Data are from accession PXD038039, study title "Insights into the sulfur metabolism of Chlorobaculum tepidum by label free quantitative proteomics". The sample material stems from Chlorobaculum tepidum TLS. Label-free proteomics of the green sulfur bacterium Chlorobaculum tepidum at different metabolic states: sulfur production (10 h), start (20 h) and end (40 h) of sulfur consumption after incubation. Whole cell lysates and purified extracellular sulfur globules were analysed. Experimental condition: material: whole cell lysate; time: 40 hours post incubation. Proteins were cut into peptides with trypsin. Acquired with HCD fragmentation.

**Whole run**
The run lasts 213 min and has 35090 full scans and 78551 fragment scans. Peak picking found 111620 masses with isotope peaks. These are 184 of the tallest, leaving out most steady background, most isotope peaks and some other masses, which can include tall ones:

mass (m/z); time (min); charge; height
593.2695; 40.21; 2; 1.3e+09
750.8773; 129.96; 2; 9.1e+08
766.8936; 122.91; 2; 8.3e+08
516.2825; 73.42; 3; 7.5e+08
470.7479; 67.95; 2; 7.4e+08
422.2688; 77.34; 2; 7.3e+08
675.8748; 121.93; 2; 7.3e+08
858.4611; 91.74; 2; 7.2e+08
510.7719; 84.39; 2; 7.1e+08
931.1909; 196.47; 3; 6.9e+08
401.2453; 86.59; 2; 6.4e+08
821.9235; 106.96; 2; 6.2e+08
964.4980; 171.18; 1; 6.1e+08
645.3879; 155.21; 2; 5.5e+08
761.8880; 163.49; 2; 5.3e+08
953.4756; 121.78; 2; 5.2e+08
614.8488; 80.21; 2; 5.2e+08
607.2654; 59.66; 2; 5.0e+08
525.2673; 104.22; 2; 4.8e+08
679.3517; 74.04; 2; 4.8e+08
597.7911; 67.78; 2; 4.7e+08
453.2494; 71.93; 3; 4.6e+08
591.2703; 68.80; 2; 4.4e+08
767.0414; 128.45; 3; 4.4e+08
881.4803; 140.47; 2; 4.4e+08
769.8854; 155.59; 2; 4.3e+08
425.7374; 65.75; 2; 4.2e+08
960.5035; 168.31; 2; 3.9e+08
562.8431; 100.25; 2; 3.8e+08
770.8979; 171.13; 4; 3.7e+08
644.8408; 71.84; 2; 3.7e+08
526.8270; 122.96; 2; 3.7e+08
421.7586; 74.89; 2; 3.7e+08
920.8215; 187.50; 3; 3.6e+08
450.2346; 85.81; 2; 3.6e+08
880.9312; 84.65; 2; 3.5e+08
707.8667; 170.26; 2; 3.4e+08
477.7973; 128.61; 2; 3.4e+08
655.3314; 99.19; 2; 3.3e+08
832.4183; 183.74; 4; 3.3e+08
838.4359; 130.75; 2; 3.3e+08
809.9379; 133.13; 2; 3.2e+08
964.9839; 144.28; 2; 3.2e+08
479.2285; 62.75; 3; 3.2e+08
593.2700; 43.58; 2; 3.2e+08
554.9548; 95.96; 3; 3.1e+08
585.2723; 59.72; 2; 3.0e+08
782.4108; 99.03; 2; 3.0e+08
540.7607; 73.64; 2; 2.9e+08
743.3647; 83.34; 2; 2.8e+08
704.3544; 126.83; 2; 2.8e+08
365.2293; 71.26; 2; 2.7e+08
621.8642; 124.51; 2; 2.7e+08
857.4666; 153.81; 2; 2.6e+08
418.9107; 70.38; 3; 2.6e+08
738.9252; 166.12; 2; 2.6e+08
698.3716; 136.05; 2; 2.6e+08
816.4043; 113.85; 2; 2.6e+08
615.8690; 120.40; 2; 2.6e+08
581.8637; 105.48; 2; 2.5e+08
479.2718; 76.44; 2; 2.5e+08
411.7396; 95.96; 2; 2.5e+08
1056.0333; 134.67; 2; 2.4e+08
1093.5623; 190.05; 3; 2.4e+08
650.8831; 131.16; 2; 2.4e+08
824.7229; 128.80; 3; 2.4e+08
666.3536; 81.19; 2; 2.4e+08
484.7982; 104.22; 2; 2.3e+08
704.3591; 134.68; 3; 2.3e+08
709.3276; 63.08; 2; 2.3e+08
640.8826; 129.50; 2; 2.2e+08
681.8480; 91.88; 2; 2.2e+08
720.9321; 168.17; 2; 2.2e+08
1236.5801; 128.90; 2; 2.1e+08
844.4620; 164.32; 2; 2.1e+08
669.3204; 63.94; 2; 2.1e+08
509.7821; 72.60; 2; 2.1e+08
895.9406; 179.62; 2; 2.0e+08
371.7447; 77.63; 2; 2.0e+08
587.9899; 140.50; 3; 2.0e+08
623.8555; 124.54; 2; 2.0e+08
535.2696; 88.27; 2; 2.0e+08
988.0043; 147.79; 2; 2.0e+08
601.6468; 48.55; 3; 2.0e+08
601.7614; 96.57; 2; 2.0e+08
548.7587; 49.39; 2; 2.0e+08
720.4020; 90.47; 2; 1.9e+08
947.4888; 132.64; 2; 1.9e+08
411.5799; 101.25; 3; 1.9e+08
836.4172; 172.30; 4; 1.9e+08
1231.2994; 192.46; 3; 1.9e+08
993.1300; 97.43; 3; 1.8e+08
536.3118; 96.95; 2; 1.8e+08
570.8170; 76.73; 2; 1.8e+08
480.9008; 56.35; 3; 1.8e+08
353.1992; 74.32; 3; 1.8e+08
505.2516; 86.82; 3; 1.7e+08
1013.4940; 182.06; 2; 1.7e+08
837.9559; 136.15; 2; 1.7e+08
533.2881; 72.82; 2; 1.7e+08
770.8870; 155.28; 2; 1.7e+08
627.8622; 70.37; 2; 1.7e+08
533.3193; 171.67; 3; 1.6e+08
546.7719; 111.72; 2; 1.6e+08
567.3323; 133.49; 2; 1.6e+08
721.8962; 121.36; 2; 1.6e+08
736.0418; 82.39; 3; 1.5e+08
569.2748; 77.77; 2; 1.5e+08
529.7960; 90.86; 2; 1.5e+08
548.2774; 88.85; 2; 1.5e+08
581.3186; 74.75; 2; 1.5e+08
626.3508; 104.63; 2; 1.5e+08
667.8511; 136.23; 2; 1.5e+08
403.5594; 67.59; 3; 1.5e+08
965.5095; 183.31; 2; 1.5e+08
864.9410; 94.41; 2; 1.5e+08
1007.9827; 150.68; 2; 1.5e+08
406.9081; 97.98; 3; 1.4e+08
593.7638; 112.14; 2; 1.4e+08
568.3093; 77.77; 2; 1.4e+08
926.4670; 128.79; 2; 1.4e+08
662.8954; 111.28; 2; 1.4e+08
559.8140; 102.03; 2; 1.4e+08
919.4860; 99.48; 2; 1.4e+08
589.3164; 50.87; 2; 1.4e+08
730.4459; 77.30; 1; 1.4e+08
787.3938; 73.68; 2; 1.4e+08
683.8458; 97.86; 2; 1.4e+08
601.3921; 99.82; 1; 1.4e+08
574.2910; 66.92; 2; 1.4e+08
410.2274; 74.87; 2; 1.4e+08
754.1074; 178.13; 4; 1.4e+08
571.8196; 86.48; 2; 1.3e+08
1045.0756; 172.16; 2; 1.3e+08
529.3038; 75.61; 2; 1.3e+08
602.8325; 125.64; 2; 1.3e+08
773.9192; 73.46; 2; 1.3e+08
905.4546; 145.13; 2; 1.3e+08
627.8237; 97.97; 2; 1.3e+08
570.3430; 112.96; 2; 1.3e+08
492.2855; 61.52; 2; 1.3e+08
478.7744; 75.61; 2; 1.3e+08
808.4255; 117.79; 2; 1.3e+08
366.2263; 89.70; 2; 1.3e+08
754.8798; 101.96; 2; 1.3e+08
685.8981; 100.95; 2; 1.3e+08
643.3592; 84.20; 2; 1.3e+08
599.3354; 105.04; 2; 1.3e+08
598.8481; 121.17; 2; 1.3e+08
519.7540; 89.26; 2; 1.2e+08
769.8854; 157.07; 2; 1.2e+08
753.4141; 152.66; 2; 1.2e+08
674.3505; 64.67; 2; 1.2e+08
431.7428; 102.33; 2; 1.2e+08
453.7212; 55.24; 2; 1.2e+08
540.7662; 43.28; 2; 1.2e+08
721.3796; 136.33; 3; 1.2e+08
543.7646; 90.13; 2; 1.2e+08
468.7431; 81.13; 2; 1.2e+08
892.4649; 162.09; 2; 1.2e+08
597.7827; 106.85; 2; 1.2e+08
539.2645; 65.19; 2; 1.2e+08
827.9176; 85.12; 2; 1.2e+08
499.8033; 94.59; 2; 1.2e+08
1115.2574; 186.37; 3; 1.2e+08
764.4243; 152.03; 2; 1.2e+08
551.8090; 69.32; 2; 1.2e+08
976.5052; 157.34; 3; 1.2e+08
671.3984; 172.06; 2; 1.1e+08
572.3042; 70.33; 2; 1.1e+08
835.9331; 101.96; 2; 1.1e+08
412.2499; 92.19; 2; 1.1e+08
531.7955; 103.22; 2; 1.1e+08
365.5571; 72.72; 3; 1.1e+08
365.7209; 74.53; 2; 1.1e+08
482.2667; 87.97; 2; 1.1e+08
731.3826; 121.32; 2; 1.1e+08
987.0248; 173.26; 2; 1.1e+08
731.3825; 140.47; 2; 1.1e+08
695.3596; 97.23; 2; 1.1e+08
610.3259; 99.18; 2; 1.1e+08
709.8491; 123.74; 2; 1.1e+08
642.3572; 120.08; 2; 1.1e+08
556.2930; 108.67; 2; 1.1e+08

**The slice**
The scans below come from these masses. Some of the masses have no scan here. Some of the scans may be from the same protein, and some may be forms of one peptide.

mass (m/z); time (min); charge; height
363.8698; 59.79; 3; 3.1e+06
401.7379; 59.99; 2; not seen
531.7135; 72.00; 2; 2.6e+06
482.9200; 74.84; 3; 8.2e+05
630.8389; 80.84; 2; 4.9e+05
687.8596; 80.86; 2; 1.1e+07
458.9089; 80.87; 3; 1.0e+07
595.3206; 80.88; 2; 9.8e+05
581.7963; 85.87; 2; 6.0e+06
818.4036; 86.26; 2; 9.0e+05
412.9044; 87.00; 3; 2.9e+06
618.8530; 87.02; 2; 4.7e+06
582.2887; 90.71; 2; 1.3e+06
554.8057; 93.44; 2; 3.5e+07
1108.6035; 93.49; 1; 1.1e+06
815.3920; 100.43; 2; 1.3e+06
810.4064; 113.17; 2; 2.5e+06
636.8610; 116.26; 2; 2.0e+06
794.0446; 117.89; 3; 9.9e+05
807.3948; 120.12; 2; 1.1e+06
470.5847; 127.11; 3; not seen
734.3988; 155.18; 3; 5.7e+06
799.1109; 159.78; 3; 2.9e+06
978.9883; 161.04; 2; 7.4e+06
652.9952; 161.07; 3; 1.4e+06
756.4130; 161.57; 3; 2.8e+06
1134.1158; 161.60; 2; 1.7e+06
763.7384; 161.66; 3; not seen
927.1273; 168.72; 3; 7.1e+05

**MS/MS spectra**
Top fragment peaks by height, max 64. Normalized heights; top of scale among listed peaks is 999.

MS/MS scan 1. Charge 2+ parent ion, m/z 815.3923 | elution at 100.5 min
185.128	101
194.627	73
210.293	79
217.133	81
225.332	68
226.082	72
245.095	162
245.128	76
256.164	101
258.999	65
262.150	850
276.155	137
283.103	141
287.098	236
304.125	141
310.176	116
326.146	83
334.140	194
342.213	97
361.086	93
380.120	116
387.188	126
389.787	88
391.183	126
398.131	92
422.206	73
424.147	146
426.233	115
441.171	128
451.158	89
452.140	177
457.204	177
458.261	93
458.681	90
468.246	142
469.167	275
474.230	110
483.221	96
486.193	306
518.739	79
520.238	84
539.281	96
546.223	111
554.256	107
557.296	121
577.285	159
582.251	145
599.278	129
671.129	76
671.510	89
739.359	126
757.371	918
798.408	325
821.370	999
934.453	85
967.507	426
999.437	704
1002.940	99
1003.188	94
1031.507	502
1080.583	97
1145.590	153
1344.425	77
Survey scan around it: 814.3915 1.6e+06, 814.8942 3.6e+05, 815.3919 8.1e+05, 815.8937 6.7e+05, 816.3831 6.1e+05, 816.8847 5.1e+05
Peak labels: y2 276.155, b3 287.098, M[Oxidation]SV internal 334.140, y3 391.183, b4-NH3 398.131, b5-NH3 469.167, b5 486.193, PM[Oxidation]SVD internal 546.223, y5 577.285, b6-NH3 582.251, b6 599.278, y7-CH4SO 757.371, y7 821.370, y8 934.453, y9-CH4SO 967.507, y9 1031.507
Candidate peptides:
- DGNQALPIPM[Oxidation]SVDEK	99%
From: 2-isopropylmalate synthase (leuA-2, Q8KAP9)

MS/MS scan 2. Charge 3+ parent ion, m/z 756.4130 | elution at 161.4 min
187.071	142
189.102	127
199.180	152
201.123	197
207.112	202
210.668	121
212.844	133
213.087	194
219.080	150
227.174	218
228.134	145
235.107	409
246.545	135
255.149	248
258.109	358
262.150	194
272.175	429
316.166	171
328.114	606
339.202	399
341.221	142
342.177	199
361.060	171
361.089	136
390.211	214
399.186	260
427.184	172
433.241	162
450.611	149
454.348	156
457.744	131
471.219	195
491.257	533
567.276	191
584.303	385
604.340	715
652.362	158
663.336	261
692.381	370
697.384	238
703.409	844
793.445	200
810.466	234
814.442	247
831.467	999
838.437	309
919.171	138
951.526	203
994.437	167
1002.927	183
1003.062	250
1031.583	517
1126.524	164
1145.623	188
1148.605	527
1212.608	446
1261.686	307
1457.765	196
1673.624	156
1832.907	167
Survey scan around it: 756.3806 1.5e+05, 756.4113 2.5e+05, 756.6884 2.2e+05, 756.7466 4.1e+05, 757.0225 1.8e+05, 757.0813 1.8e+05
Peak labels: a2 199.180, b2 227.174, y2 262.150, PDD internal 328.114, NLI internal 341.221, NNL internal 342.177, y3 390.211, PDDV internal 427.184, IENN internal 471.219, y4 491.257, b5-NH3 567.276, b5 584.303, y5 604.340, b6 697.384, y6 703.409, b7-NH3 793.445, b7 810.466, y7-NH3 814.442, y7 831.467, y9 1031.583, y13 1457.765
Candidate peptides:
- LIENNLIPDDVSIQVLTQSR	99%
From: 2-isopropylmalate synthase (leuA-2, Q8KAP9)

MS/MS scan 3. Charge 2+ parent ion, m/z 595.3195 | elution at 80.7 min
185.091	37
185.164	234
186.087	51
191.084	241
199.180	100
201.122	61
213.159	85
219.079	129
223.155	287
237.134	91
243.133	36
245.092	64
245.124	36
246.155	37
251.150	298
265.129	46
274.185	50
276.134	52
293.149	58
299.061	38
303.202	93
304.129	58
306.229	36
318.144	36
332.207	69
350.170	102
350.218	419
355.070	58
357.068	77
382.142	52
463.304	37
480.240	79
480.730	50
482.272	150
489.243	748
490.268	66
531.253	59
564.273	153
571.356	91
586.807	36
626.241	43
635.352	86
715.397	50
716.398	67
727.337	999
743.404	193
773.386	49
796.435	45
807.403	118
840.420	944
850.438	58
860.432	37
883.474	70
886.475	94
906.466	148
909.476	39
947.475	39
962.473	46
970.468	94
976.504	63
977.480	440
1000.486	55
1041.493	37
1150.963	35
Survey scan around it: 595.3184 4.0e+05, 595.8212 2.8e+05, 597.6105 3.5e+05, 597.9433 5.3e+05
Peak labels: a2 185.164, b2 213.159, HL-CO internal 223.155, VH internal 237.134, y2-NH3 245.124, HL internal 251.150, b3-H2O 332.207, b3 350.218, b4 463.304, y8-H2O 2+ 480.240, y8-NH3 2+ 480.730, y8 2+ 489.243, y5 564.273, p-NH3 2+ 586.807, y6 727.337, y7 840.420, y8 977.480
Candidate peptides:
- IVHLYNSTSR	80%
- something unlisted	20%
From: 2-isopropylmalate synthase (leuA-2, Q8KAP9), if the peptide is right

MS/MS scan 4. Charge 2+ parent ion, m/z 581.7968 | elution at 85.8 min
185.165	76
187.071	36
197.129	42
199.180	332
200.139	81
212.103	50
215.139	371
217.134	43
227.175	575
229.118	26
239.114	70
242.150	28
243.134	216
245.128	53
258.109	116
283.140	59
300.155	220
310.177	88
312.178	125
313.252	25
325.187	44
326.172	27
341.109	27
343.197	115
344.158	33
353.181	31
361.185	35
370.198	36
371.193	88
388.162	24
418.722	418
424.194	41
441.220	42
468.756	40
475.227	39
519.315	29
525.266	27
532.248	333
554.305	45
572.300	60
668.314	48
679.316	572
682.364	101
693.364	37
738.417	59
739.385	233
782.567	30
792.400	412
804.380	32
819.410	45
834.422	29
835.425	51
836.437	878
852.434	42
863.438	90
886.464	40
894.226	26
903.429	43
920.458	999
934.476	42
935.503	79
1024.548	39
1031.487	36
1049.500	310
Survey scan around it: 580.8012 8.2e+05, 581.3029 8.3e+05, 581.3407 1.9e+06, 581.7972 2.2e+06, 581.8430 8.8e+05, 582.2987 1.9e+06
Peak labels: EG internal 187.071, a2 215.139, GAL internal 242.150, b2 243.134, EGA internal 258.109, b3 300.155, a4 343.197, y3-NH3 344.158, b4-H2O 353.181, y3 361.185, b4 371.193, y4 475.227, y5 532.248, y6 679.316, y7 792.400, y8 863.438, y9-NH3 903.429, y9 920.458, y10-H2O 1031.487, y10 1049.500
Candidate peptides:
- IEGALFGNGER	99%
From: 2-isopropylmalate synthase (leuA-2, Q8KAP9)

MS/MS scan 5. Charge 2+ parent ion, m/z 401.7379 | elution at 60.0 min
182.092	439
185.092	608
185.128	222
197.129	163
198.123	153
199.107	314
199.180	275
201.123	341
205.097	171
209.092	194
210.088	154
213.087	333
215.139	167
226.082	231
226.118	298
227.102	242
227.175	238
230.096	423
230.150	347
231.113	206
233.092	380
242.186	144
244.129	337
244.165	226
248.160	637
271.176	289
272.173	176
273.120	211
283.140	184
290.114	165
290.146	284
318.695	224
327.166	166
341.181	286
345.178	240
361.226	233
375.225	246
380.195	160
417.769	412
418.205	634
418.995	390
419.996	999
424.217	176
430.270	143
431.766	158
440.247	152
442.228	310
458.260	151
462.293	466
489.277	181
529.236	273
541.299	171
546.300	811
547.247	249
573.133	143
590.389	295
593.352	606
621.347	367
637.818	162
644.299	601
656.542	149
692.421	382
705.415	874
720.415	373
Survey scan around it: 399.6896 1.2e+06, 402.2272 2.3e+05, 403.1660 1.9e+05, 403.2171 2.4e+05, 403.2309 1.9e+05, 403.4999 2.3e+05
Peak labels: a2 185.092, b2 213.087, y2-H2O 230.150, y2 248.160, DKT-H2O internal 327.166, b3 341.181, DKT internal 345.178, b4-H2O 424.217, b4 442.228, DKTI internal 458.260, y4 462.293, y5 590.389, y6 705.415
Candidate peptides:
- PDKTITK	98%
From: 2-isopropylmalate synthase (leuA-2, Q8KAP9)

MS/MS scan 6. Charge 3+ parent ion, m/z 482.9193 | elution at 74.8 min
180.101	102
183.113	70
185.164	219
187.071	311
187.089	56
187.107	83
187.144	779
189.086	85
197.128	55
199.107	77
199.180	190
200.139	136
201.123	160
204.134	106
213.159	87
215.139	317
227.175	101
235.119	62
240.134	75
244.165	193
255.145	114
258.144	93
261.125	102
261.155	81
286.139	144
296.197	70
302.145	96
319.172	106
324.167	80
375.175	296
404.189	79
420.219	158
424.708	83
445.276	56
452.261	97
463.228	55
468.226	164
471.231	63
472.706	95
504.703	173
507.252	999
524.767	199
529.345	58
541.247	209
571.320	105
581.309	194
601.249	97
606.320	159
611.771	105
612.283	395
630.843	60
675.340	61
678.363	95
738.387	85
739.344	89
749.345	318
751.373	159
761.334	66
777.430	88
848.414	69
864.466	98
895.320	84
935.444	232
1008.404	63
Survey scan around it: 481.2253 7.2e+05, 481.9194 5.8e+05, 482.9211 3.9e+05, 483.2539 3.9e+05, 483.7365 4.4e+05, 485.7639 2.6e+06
Peak labels: b2 187.071, a3 258.144, b3 286.139, SVH internal 324.167, y6 2+ 375.175, y3 404.189, y7 2+ 424.708, y8 2+ 468.226, y9 2+ 524.767, y4 541.247, y10 2+ 581.309, y5 612.283, y11 2+ 630.843, y6 749.345, y7 848.414, y8 935.444
Candidate peptides:
- DAVLLSVHAHNDR	99%
From: 2-isopropylmalate synthase (leuA-2, Q8KAP9)
Apparently also in the isolation window: TLLM[Oxidation]M[Oxidation]PHHDNVVSTSGR (4+, m/z 482.48): b2 215.139, y3 319.172, y4 420.219, y5 507.252, y6 606.320

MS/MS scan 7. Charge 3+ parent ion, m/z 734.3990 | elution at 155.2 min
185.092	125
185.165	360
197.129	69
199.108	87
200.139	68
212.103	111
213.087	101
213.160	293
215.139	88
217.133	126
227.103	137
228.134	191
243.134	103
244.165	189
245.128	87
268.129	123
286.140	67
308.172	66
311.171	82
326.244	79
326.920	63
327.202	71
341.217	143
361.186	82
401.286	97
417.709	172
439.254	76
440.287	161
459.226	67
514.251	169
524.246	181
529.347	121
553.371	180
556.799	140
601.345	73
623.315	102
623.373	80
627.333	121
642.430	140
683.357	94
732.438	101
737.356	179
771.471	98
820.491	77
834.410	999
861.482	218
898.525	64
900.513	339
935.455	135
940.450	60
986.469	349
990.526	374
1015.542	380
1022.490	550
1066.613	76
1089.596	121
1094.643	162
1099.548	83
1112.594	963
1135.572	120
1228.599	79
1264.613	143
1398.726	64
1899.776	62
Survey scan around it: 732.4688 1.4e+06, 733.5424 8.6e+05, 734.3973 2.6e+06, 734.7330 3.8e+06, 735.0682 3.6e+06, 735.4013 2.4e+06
Peak labels: a2 185.165, b2 213.160, PST-H2O internal 268.129, PST internal 286.140, PNV internal 311.171, b3 326.244, ILN internal 341.217, y3 361.186, y7 2+ 417.709, b4 440.287, y8-H2O 2+ 459.226, PSTVE internal 514.251, y4 524.246, b5 553.371, y5 623.315, PSTVEL internal 627.333, y6 737.356, b8-H2O 820.491, y7 834.410, y8 935.455, y9 1022.490, b10 1066.613, y10 1135.572, y11 1264.613
Candidate peptides:
- VILNLPSTVELSTPNVYADR	99%
From: 2-isopropylmalate synthase (leuA-2, Q8KAP9)

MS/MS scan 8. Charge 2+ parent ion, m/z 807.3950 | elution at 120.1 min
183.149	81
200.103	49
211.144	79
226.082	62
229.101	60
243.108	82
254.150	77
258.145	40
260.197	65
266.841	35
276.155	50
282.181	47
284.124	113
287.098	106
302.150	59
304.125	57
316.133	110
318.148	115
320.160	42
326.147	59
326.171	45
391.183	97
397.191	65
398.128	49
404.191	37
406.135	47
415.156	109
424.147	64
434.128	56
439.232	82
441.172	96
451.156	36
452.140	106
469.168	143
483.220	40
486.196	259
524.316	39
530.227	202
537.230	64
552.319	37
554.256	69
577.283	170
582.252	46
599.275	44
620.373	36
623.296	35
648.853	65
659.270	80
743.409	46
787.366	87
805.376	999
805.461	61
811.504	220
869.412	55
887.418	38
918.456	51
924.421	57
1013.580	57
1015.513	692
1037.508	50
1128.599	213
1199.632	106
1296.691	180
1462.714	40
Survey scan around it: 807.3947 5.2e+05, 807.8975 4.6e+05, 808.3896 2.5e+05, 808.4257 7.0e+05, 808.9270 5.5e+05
Against scan 1, the neutral mass is about 15.99 Da lighter. Shared peaks include that scan's b3, b5, b6, y2, y3 and y5. Moved by the same mass: that scan's y7 to 805.376, y8 to 918.456, y9 to 1015.513.
Peak labels: LP-CO internal 183.149, QA internal 200.103, LP internal 211.144, PM internal 229.101, NQ internal 243.108, y2-H2O 258.145, y2 276.155, ALP internal 282.181, b3 287.098, PMS internal 316.133, MSV internal 318.148, y3 391.183, b4-NH3 398.128, b4 415.156, b5-NH3 469.168, b5 486.196, PMSVD internal 530.227, y5 577.283, b6-NH3 582.252, b6 599.275, PMSVDE internal 659.270, y7-H2O 787.366, y7 805.376, y8 918.456, y9 1015.513, b10 1037.508, y10 1128.599, y11 1199.632
Candidate peptides:
- DGNQALPIPMSVDEK	99%
From: 2-isopropylmalate synthase (leuA-2, Q8KAP9)

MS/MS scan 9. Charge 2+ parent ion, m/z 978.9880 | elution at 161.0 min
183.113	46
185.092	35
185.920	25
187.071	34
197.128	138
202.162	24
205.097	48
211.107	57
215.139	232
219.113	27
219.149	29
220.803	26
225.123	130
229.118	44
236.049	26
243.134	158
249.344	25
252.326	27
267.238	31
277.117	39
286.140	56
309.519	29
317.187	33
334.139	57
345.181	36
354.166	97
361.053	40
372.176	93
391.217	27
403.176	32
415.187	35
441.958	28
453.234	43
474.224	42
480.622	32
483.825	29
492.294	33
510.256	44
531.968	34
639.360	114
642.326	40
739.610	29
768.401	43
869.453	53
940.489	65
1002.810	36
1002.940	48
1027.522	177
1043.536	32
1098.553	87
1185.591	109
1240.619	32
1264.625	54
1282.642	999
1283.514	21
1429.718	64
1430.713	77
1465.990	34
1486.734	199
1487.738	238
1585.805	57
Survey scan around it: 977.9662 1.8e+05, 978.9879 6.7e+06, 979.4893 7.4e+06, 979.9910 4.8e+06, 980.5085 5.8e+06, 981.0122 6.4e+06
Peak labels: PS internal 185.092, GF internal 205.097, EV-H2O internal 211.107, a2 215.139, FA internal 219.113, b2-H2O 225.123, EV internal 229.118, b2 243.134, EF internal 277.117, EVG internal 286.140, b3-H2O 354.166, b3 372.176, b4-H2O 453.234, y4 492.294, b5-H2O 510.256, y5 639.360, y6 768.401, y7 869.453, y8 940.489, y9 1027.522, y10 1098.553, y11 1185.591, y12-H2O 1264.625, y12 1282.642, y13 1429.718, y13 isotope 1430.713, y14 1486.734, y14 isotope 1487.738, y15 1585.805
Candidate peptides:
- EIEVGFPSASATEFAFVR	99%
From: 2-isopropylmalate synthase (leuA-2, Q8KAP9)

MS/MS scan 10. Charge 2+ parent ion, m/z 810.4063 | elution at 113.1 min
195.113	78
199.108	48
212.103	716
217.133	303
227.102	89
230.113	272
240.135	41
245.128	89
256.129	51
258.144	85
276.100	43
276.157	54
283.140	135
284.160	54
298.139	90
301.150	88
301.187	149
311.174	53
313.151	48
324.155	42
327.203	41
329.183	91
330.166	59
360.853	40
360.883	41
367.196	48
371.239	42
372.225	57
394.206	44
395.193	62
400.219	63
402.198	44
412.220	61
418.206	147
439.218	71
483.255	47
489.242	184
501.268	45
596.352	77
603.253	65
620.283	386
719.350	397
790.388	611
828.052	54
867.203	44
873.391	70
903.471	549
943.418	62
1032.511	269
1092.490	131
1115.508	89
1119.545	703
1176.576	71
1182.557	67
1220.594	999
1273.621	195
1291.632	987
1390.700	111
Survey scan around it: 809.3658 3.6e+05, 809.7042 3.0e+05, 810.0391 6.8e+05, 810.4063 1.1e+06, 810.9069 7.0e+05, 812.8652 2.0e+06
Peak labels: b3-H2O 212.103, b3 230.113, a4 301.187, b4-H2O 311.174, b4 329.183, SEL internal 330.166, a5 372.225, b5 400.219, y4 418.206, b6-H2O 483.255, y5 489.242, b6 501.268, y6-NH3 603.253, y6 620.283, y7 719.350, y8 790.388, y9 903.471, y10 1032.511, y11 1119.545, y12 1220.594, y13-H2O 1273.621, y13 1291.632, y14 1390.700
Candidate peptides:
- GTAVATSELAVMAGADR	99%
From: 2-isopropylmalate synthase (leuA-2, Q8KAP9)

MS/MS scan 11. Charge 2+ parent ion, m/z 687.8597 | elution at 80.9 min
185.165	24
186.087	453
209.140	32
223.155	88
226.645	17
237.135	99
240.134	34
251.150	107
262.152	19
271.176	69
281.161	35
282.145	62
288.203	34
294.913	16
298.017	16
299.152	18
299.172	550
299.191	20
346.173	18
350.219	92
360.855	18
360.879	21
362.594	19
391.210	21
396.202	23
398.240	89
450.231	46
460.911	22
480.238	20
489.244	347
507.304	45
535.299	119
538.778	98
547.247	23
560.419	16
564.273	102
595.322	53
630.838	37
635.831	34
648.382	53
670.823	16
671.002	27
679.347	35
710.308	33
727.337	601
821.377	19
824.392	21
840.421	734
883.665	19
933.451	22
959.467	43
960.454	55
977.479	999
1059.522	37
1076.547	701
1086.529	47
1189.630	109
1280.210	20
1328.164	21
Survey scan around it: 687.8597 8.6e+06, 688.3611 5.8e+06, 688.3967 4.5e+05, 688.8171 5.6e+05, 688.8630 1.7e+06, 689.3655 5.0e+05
Peak labels: b2 186.087, VH-CO internal 209.140, HL-CO internal 223.155, VH internal 237.135, HL internal 251.150, y2 262.152, a3 271.176, b3-H2O 281.161, b3-NH3 282.145, b3 299.172, y3-NH3 346.173, IVH internal 350.219, b4 398.240, y4 450.231, y8-H2O 2+ 480.238, y8 2+ 489.244, a5 507.304, b5 535.299, y9 2+ 538.778, y5-NH3 547.247, y5 564.273, y10 2+ 595.322, y11 2+ 630.838, b6 648.382, p-NH3 2+ 679.347, y6-NH3 710.308, y6 727.337, y7 840.421, y8-H2O 959.467, y8-NH3 960.454, y8 977.479, y9-NH3 1059.522, y9 1076.547, y10 1189.630
Candidate peptides:
- NAIVHLYNSTSR	99%
From: 2-isopropylmalate synthase (leuA-2, Q8KAP9)

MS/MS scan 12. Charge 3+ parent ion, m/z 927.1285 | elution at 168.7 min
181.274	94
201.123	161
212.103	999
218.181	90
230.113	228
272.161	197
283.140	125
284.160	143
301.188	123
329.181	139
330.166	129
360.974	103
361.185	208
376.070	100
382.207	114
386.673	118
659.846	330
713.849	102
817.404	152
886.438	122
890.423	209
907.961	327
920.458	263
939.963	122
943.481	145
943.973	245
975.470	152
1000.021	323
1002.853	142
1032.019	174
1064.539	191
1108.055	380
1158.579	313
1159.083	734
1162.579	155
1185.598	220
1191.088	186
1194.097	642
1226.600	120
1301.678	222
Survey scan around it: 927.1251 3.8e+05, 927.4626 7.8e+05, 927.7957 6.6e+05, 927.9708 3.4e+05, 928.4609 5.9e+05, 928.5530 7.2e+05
Peak labels: b3-H2O 212.103, b3 230.113, TAV internal 272.161, a4 301.188, b4 329.181, SEL internal 330.166, y3 361.185, b5-H2O 382.207, y12 2+ 659.846, y17 2+ 890.423, y18-CH4SO 2+ 907.961, y9 920.458, y18 2+ 939.963, y19-CH4SO 2+ 943.481, y19 2+ 975.470, y20-CH4SO 2+ 1000.021, y20 2+ 1032.019, y11 1162.579
Candidate peptides:
- GTAVATSELAVM[Oxidation]AGADRIEGALFGNGER	90%
From: 2-isopropylmalate synthase (leuA-2, Q8KAP9)

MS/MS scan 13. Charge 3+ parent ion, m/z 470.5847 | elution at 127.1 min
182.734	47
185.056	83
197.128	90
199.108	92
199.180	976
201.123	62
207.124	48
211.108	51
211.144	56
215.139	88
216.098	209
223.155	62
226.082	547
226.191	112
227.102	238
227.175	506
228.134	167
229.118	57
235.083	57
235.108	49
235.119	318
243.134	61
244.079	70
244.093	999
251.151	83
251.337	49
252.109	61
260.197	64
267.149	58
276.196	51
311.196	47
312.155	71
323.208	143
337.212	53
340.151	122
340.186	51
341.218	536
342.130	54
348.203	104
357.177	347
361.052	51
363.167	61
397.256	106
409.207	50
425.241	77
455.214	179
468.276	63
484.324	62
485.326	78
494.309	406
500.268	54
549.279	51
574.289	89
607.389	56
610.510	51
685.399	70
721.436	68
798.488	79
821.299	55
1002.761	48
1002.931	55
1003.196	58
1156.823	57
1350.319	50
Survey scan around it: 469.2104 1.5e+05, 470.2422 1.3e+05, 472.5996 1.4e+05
Peak labels: a2 199.108, b2 227.102, y2 260.197, b3 340.186, y3 397.256, b4 455.214, y4 494.309, y5 607.389, y6 721.436
Candidate peptides:
- PELDFSNLPHIK	90%
From: 2-isopropylmalate synthase (leuA-2, Q8KAP9)

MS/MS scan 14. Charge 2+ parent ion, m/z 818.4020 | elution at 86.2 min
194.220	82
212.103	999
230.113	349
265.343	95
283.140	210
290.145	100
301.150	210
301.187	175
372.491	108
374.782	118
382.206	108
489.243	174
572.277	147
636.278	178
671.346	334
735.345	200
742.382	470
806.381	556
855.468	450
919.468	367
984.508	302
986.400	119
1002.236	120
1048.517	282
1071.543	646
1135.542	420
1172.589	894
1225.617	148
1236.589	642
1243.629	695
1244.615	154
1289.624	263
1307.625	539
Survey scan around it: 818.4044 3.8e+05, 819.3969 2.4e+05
Against scan 10, the neutral mass is about 15.99 Da heavier. Recurring here: scan 10's b3 and y5. Shifted by that mass: scan 10's y6 to 636.278, y7 to 735.345, y8 to 806.381, y9 to 919.468, y10 to 1048.517.
Peak labels: b3-H2O 212.103, b3 230.113, y2 290.145, b5-H2O 382.206, y5 489.243, y6-CH4SO 572.277, y6 636.278, y7-CH4SO 671.346, y7 735.345, y8-CH4SO 742.382, y8 806.381, y9-CH4SO 855.468, y9 919.468, y10-CH4SO 984.508, y10 1048.517, y11-CH4SO 1071.543, y11 1135.542, y12-CH4SO 1172.589, y12 1236.589, y13-CH4SO 1243.629, y13-H2O 1289.624, y13 1307.625
Candidate peptides:
- GTAVATSELAVM[Oxidation]AGADR	99%
From: 2-isopropylmalate synthase (leuA-2, Q8KAP9)

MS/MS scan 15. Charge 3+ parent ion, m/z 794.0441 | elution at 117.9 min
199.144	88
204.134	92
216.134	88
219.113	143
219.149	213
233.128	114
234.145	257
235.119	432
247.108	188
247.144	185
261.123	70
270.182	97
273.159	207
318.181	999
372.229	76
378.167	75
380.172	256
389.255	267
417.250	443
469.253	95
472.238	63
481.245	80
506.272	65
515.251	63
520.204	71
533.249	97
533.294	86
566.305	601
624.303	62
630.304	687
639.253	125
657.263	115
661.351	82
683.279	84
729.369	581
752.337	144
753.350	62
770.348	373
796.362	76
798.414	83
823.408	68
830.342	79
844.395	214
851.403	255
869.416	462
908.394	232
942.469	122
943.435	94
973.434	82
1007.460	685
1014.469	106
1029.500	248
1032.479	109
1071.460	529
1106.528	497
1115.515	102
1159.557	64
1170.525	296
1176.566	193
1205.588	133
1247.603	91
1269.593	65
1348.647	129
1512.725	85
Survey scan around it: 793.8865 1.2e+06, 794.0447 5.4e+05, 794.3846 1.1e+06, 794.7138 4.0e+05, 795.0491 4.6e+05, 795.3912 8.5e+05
Peak labels: y2-H2O 216.134, y2 234.145, b2 235.119, b3-H2O 380.172, y10 2+ 515.251, PYSGD internal 520.204, y5 533.294, y12 2+ 624.303, b6-H2O 639.253, b6 657.263, y6 661.351, b7-H2O 752.337, b7 770.348, y7 798.414, b8-H2O 851.403, b8 869.416, y9 942.469, b9-H2O 1014.469, y10 1029.500, b9 1032.479, b10-H2O 1115.515, y11 1176.566, y12 1247.603, y13 1348.647
Candidate peptides:
- HPYSGDLVYTAFSGSHQDAISK	99%
From: 2-isopropylmalate synthase (leuA-2, Q8KAP9)
Apparently also in the isolation window: VAFVVYDYPPGM[Oxidation]GR (2+, m/z 793.89): b3 318.181, b4 417.250, y5 533.249, y6 630.304, y8 908.394, y9 1071.460, y10 1170.525, y11 1269.593

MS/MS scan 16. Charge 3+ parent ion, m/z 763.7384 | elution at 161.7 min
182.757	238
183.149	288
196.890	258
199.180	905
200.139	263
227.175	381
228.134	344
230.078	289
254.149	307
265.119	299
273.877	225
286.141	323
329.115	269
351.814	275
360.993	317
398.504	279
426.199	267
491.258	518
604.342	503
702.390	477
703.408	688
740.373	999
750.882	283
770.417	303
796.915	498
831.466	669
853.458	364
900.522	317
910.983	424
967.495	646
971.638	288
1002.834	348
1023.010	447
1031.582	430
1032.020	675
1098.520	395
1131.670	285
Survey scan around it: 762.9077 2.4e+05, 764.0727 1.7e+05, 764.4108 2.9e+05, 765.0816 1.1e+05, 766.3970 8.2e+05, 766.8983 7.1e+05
Against scan 2, this peptide measures about 21.98 Da heavier. Recurring here: that scan's b2, y4, y5, y6, y7 and y9.
Peak labels: a2 199.180, NL-CO internal 200.139, b2 227.175, NL internal 228.134, y4 491.258, y5 604.342, y6 703.408, y13 2+ 740.373, y14 2+ 796.915, y7 831.466, y15 2+ 853.458, y17 2+ 967.495, y18-H2O 2+ 1023.010, y9 1031.582, y18 2+ 1032.020
Candidate peptides:
- LIENNLIPDDVSIQVLTQSR + a sodium ion in place of a proton (+21.982 Da) (site open)	90%
From: 2-isopropylmalate synthase (leuA-2, Q8KAP9)

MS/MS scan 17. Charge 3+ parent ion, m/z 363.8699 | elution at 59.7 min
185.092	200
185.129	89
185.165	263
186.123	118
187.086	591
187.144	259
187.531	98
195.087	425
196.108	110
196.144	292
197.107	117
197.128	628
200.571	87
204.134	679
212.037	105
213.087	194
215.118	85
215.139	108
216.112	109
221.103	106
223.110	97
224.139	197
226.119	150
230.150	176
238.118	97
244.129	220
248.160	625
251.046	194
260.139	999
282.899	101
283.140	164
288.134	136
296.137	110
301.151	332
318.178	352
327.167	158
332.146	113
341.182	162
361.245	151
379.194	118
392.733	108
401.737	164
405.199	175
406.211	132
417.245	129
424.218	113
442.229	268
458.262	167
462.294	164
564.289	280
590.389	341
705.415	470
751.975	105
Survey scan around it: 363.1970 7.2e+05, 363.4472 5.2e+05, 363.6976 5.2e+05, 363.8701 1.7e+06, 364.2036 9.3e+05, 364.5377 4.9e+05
Compared with scan 5, this peptide measures about 287.13 Da heavier. Shared peaks include scan 5's y2, y4, y5 and y6.
Peak labels: y2-H2O 230.150, y2 248.160, a2 260.139, b2 288.134, PDK internal 341.182, y3 361.245, y7-H2O 2+ 392.733, y7 2+ 401.737, PDKT internal 442.229, DKTI internal 458.262, y4 462.294, y5 590.389, y6 705.415
Candidate peptides:
- TWPDKTITK	99%
From: 2-isopropylmalate synthase (leuA-2, Q8KAP9)

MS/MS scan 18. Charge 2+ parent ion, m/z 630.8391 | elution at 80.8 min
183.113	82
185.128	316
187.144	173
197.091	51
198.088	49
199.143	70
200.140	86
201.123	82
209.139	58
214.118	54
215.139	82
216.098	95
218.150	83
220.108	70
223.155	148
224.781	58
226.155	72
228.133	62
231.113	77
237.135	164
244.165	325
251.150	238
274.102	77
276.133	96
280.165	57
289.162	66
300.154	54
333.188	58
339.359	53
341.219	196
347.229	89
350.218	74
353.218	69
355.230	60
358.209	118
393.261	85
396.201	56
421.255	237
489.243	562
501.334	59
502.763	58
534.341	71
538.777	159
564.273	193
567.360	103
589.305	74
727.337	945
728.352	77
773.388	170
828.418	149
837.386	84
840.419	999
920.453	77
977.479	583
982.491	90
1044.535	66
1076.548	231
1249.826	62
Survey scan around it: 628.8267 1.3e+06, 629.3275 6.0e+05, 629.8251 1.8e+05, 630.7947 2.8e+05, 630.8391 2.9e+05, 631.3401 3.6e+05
Compared with scan 11, this peptide measures about 114.04 Da lighter. The two peak together, so the shorter may have broken off the longer in the ion source. Shared peaks include scan 11's y5, y6, y7, y8, y8 2+, y9 and y9 2+. Moved by the same mass: that scan's b3 to 185.128 (b2 here), b5 to 421.255 (b4 here), b6 to 534.341 (b5 here).
Peak labels: b2 185.128, VH-CO internal 209.139, HL-CO internal 223.155, VH internal 237.135, HL internal 251.150, IVH internal 350.218, a4 393.261, b4 421.255, y8 2+ 489.243, b5 534.341, y9 2+ 538.777, y5 564.273, y6 727.337, y7 840.419, y8 977.479, b9-NH3 982.491, y9 1076.548
Candidate peptides:
- AIVHLYNSTSR	99%
From: 2-isopropylmalate synthase (leuA-2, Q8KAP9)

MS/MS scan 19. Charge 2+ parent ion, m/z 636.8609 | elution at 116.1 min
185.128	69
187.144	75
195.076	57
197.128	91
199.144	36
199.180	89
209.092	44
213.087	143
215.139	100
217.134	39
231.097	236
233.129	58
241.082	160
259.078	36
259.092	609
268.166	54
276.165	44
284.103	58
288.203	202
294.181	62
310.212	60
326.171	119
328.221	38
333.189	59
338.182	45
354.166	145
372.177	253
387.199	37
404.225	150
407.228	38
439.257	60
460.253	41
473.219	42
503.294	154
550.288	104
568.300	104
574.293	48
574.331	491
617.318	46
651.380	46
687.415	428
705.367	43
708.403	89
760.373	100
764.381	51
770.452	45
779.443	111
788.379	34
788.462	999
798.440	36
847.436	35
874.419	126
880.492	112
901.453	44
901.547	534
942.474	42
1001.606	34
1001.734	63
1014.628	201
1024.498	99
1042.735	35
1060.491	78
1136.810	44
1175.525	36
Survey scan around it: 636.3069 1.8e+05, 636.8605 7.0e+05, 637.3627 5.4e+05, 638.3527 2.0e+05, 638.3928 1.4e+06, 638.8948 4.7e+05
Peak labels: IA internal 185.128, IT-CO internal 187.144, IT-H2O internal 197.128, IT internal 215.139, a2 231.097, b2-H2O 241.082, b2 259.092, y2 276.165, IIT-H2O internal 310.212, IIT internal 328.221, y3 333.189, b3-H2O 354.166, b3 372.177, y4-NH3 387.199, y4 404.225, y5 503.294, b5-H2O 568.300, y6 574.331, y7 687.415, y8-H2O 770.452, y8 788.462, y9 901.547, y10 1014.628
Candidate peptides:
- EEIITIAVAGTR	99%
From: 2-isopropylmalate synthase (leuA-2, Q8KAP9)

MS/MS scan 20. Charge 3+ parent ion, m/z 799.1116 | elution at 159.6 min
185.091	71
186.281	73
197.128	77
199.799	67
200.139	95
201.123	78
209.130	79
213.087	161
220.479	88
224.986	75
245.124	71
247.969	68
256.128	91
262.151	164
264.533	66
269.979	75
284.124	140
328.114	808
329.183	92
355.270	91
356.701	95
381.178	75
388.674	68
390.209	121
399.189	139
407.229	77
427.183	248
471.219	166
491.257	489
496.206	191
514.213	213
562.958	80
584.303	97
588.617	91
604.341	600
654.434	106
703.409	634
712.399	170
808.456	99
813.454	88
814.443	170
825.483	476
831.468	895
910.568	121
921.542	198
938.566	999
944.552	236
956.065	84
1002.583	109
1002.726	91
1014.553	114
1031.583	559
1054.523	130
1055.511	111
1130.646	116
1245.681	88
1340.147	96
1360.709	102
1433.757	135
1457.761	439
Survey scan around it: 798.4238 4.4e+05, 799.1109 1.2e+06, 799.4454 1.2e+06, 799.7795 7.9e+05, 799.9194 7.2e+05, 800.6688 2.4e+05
Compared with scan 2, the neutral mass is about 128.10 Da heavier. Shared peaks include that scan's y2, y3, y4, y5, y6, y7, y9 and y13. Shifted by that mass: that scan's b2 to 355.270 (b3 here), b5 to 712.399 (b6 here), b6 to 825.483 (b7 here), b7 to 938.566 (b8 here).
Peak labels: PD-CO internal 185.091, SI internal 201.123, PD internal 213.087, y2-NH3 245.124, y2 262.151, PDD internal 328.114, SIQ internal 329.183, b3 355.270, b6 2+ 356.701, y3 390.209, y7-H2O 2+ 407.229, PDDV internal 427.183, IENN internal 471.219, y4 491.257, PDDVS internal 514.213, y5 604.341, y6 703.409, b6 712.399, b7-NH3 808.456, y7-H2O 813.454, y7-NH3 814.443, b7 825.483, y7 831.468, a8 910.568, b8-NH3 921.542, b8 938.566, y8 944.552, y9-NH3 1014.553, y9 1031.583, y10 1130.646, y11 1245.681, y12 1360.709, b13-H2O 1433.757, y13 1457.761
Candidate peptides:
- KLIENNLIPDDVSIQVLTQSR	99%
From: 2-isopropylmalate synthase (leuA-2, Q8KAP9)

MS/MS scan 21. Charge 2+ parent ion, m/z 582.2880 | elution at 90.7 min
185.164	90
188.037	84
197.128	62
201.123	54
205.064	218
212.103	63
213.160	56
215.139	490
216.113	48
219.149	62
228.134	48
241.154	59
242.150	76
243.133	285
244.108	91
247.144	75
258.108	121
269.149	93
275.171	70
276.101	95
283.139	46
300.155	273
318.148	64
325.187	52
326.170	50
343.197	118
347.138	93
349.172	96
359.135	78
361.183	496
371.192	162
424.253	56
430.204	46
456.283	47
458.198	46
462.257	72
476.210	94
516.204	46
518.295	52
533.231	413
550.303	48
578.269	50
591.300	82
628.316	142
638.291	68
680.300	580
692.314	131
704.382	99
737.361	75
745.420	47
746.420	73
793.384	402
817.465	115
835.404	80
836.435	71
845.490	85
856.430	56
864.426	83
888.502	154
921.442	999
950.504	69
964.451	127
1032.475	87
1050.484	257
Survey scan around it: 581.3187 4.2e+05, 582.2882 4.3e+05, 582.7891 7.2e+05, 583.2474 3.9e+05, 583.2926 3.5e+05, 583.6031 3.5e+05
Relative to scan 4, the neutral mass is about 0.98 Da heavier. Shared peaks include scan 4's b2, b3, b4 and y3. Shifted by that mass: scan 4's y4 to 476.210, y5 to 533.231, y6 to 680.300, y7 to 793.384, y8 to 864.426.
Peak labels: a2 215.139, GAL internal 242.150, b2 243.133, EGA internal 258.108, b3 300.155, a4 343.197, y3 361.183, b4 371.192, y4-H2O 458.198, y4 476.210, y5-NH3 516.204, y5 533.231, y6 680.300, y7 793.384, y8 864.426, y9 921.442, y10-H2O 1032.475, y10 1050.484
Candidate peptides:
- IEGALFGN[Deamidated]GER	99%
From: 2-isopropylmalate synthase (leuA-2, Q8KAP9)

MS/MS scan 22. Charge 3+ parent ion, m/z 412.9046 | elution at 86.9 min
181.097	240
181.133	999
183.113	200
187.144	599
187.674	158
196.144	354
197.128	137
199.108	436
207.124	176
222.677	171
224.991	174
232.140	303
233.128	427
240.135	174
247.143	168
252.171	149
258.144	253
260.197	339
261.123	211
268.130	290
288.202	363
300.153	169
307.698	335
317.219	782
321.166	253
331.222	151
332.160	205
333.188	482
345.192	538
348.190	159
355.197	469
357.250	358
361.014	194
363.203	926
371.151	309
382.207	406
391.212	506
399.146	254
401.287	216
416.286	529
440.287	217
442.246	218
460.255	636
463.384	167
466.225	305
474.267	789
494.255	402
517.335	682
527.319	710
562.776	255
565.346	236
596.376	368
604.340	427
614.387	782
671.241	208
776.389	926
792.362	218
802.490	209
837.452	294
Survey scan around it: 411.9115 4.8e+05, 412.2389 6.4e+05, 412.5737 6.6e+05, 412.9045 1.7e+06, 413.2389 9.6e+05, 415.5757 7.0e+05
Peak labels: TVG-H2O internal 240.135, TVG internal 258.144, y2 260.197, y6 2+ 307.698, y3 317.219, YAP internal 332.160, b3-H2O 345.192, PTVG internal 355.197, b3 363.203, y4 416.286, b4-H2O 442.246, b4 460.255, y5 517.335, y6-H2O 596.376, y6 614.387
Candidate peptides:
- KYAPYPTVGLK	99%
From: 2-isopropylmalate synthase (leuA-2, Q8KAP9)

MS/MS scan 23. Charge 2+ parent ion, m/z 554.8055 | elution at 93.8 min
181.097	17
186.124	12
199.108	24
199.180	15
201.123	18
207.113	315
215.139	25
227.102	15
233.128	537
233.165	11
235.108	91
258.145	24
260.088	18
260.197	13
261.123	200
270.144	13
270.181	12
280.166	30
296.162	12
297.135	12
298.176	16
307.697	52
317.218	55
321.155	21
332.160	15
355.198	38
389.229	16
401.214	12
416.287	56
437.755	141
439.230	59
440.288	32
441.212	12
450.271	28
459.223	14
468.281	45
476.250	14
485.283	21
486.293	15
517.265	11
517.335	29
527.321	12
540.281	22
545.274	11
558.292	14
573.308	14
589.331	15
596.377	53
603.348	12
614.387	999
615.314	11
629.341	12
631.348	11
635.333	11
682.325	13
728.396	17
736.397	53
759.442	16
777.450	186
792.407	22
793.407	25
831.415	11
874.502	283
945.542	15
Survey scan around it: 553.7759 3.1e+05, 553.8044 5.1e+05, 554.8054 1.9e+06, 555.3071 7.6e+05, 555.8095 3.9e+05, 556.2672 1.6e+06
Relative to scan 22, the neutral mass is about 128.10 Da lighter. Shared peaks include scan 22's y2, y3, y4, y5, y6 and y6 2+. Shifted by that mass: that scan's b3 to 235.108 (b2 here), b4 to 332.160 (b3 here).
Peak labels: PT-H2O internal 181.097, PT internal 199.108, TV internal 201.123, a2 207.113, PY-CO internal 233.128, b2 235.108, TVG internal 258.145, y2 260.197, PY internal 261.123, VGL internal 270.181, PTV-H2O internal 280.166, PTV internal 298.176, y6 2+ 307.697, y3 317.218, b3 332.160, PTVG internal 355.198, y7 2+ 389.229, y4 416.287, y8 2+ 437.755, PYPT internal 459.223, PTVGL internal 468.281, y5 517.335, PYPTV internal 558.292, y6-H2O 596.377, y6 614.387, PYPTVG internal 615.314, y7-H2O 759.442, y7 777.450, y8 874.502, y9 945.542
Candidate peptides:
- YAPYPTVGLK	99%
From: 2-isopropylmalate synthase (leuA-2, Q8KAP9)

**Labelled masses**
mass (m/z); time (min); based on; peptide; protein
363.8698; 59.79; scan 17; TWPDKTITK; leuA-2
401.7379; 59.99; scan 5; PDKTITK; leuA-2
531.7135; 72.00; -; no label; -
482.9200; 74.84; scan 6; DAVLLSVHAHNDR; leuA-2
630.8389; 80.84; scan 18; AIVHLYNSTSR; leuA-2
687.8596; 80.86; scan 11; NAIVHLYNSTSR; leuA-2
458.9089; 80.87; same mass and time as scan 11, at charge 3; NAIVHLYNSTSR; leuA-2
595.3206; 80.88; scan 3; IVHLYNSTSR (uncertain); leuA-2, if the peptide is right
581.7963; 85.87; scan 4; IEGALFGNGER; leuA-2
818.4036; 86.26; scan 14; GTAVATSELAVM[Oxidation]AGADR; leuA-2
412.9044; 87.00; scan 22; KYAPYPTVGLK; leuA-2
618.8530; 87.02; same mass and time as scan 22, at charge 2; KYAPYPTVGLK; leuA-2
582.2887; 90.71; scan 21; IEGALFGN[Deamidated]GER; leuA-2
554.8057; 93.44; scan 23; YAPYPTVGLK; leuA-2
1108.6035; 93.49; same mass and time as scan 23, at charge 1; YAPYPTVGLK; leuA-2
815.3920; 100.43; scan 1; DGNQALPIPM[Oxidation]SVDEK; leuA-2
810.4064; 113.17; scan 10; GTAVATSELAVMAGADR; leuA-2
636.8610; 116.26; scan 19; EEIITIAVAGTR; leuA-2
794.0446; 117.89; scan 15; HPYSGDLVYTAFSGSHQDAISK; leuA-2
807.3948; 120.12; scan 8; DGNQALPIPMSVDEK; leuA-2
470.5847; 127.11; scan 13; PELDFSNLPHIK; leuA-2
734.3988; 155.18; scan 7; VILNLPSTVELSTPNVYADR; leuA-2
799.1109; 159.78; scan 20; KLIENNLIPDDVSIQVLTQSR; leuA-2
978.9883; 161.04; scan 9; EIEVGFPSASATEFAFVR; leuA-2
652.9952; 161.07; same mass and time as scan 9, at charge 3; EIEVGFPSASATEFAFVR; leuA-2
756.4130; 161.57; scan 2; LIENNLIPDDVSIQVLTQSR; leuA-2
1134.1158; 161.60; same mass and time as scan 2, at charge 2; LIENNLIPDDVSIQVLTQSR; leuA-2
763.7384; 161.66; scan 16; LIENNLIPDDVSIQVLTQSR with a sodium ion in place of a proton (+21.982 Da) (unlocalised); leuA-2
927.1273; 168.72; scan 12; GTAVATSELAVM[Oxidation]AGADRIEGALFGNGER; leuA-2

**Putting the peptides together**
- Scans 1, 2, 4, 5, 6, 7, 8, 9, 10, 11, 12, 13, 14, 15, 16, 17, 18, 19, 20, 21, 22 and 23: 18 peptides of 2-isopropylmalate synthase (leuA-2, Q8KAP9). These scans cover residues 8-18, 21-29, 40-54, 68-106, 122-133, 145-156, 206-225, 237-277, 297-308 and 323-344 of its 562 residues. Scan 3 may belong here too.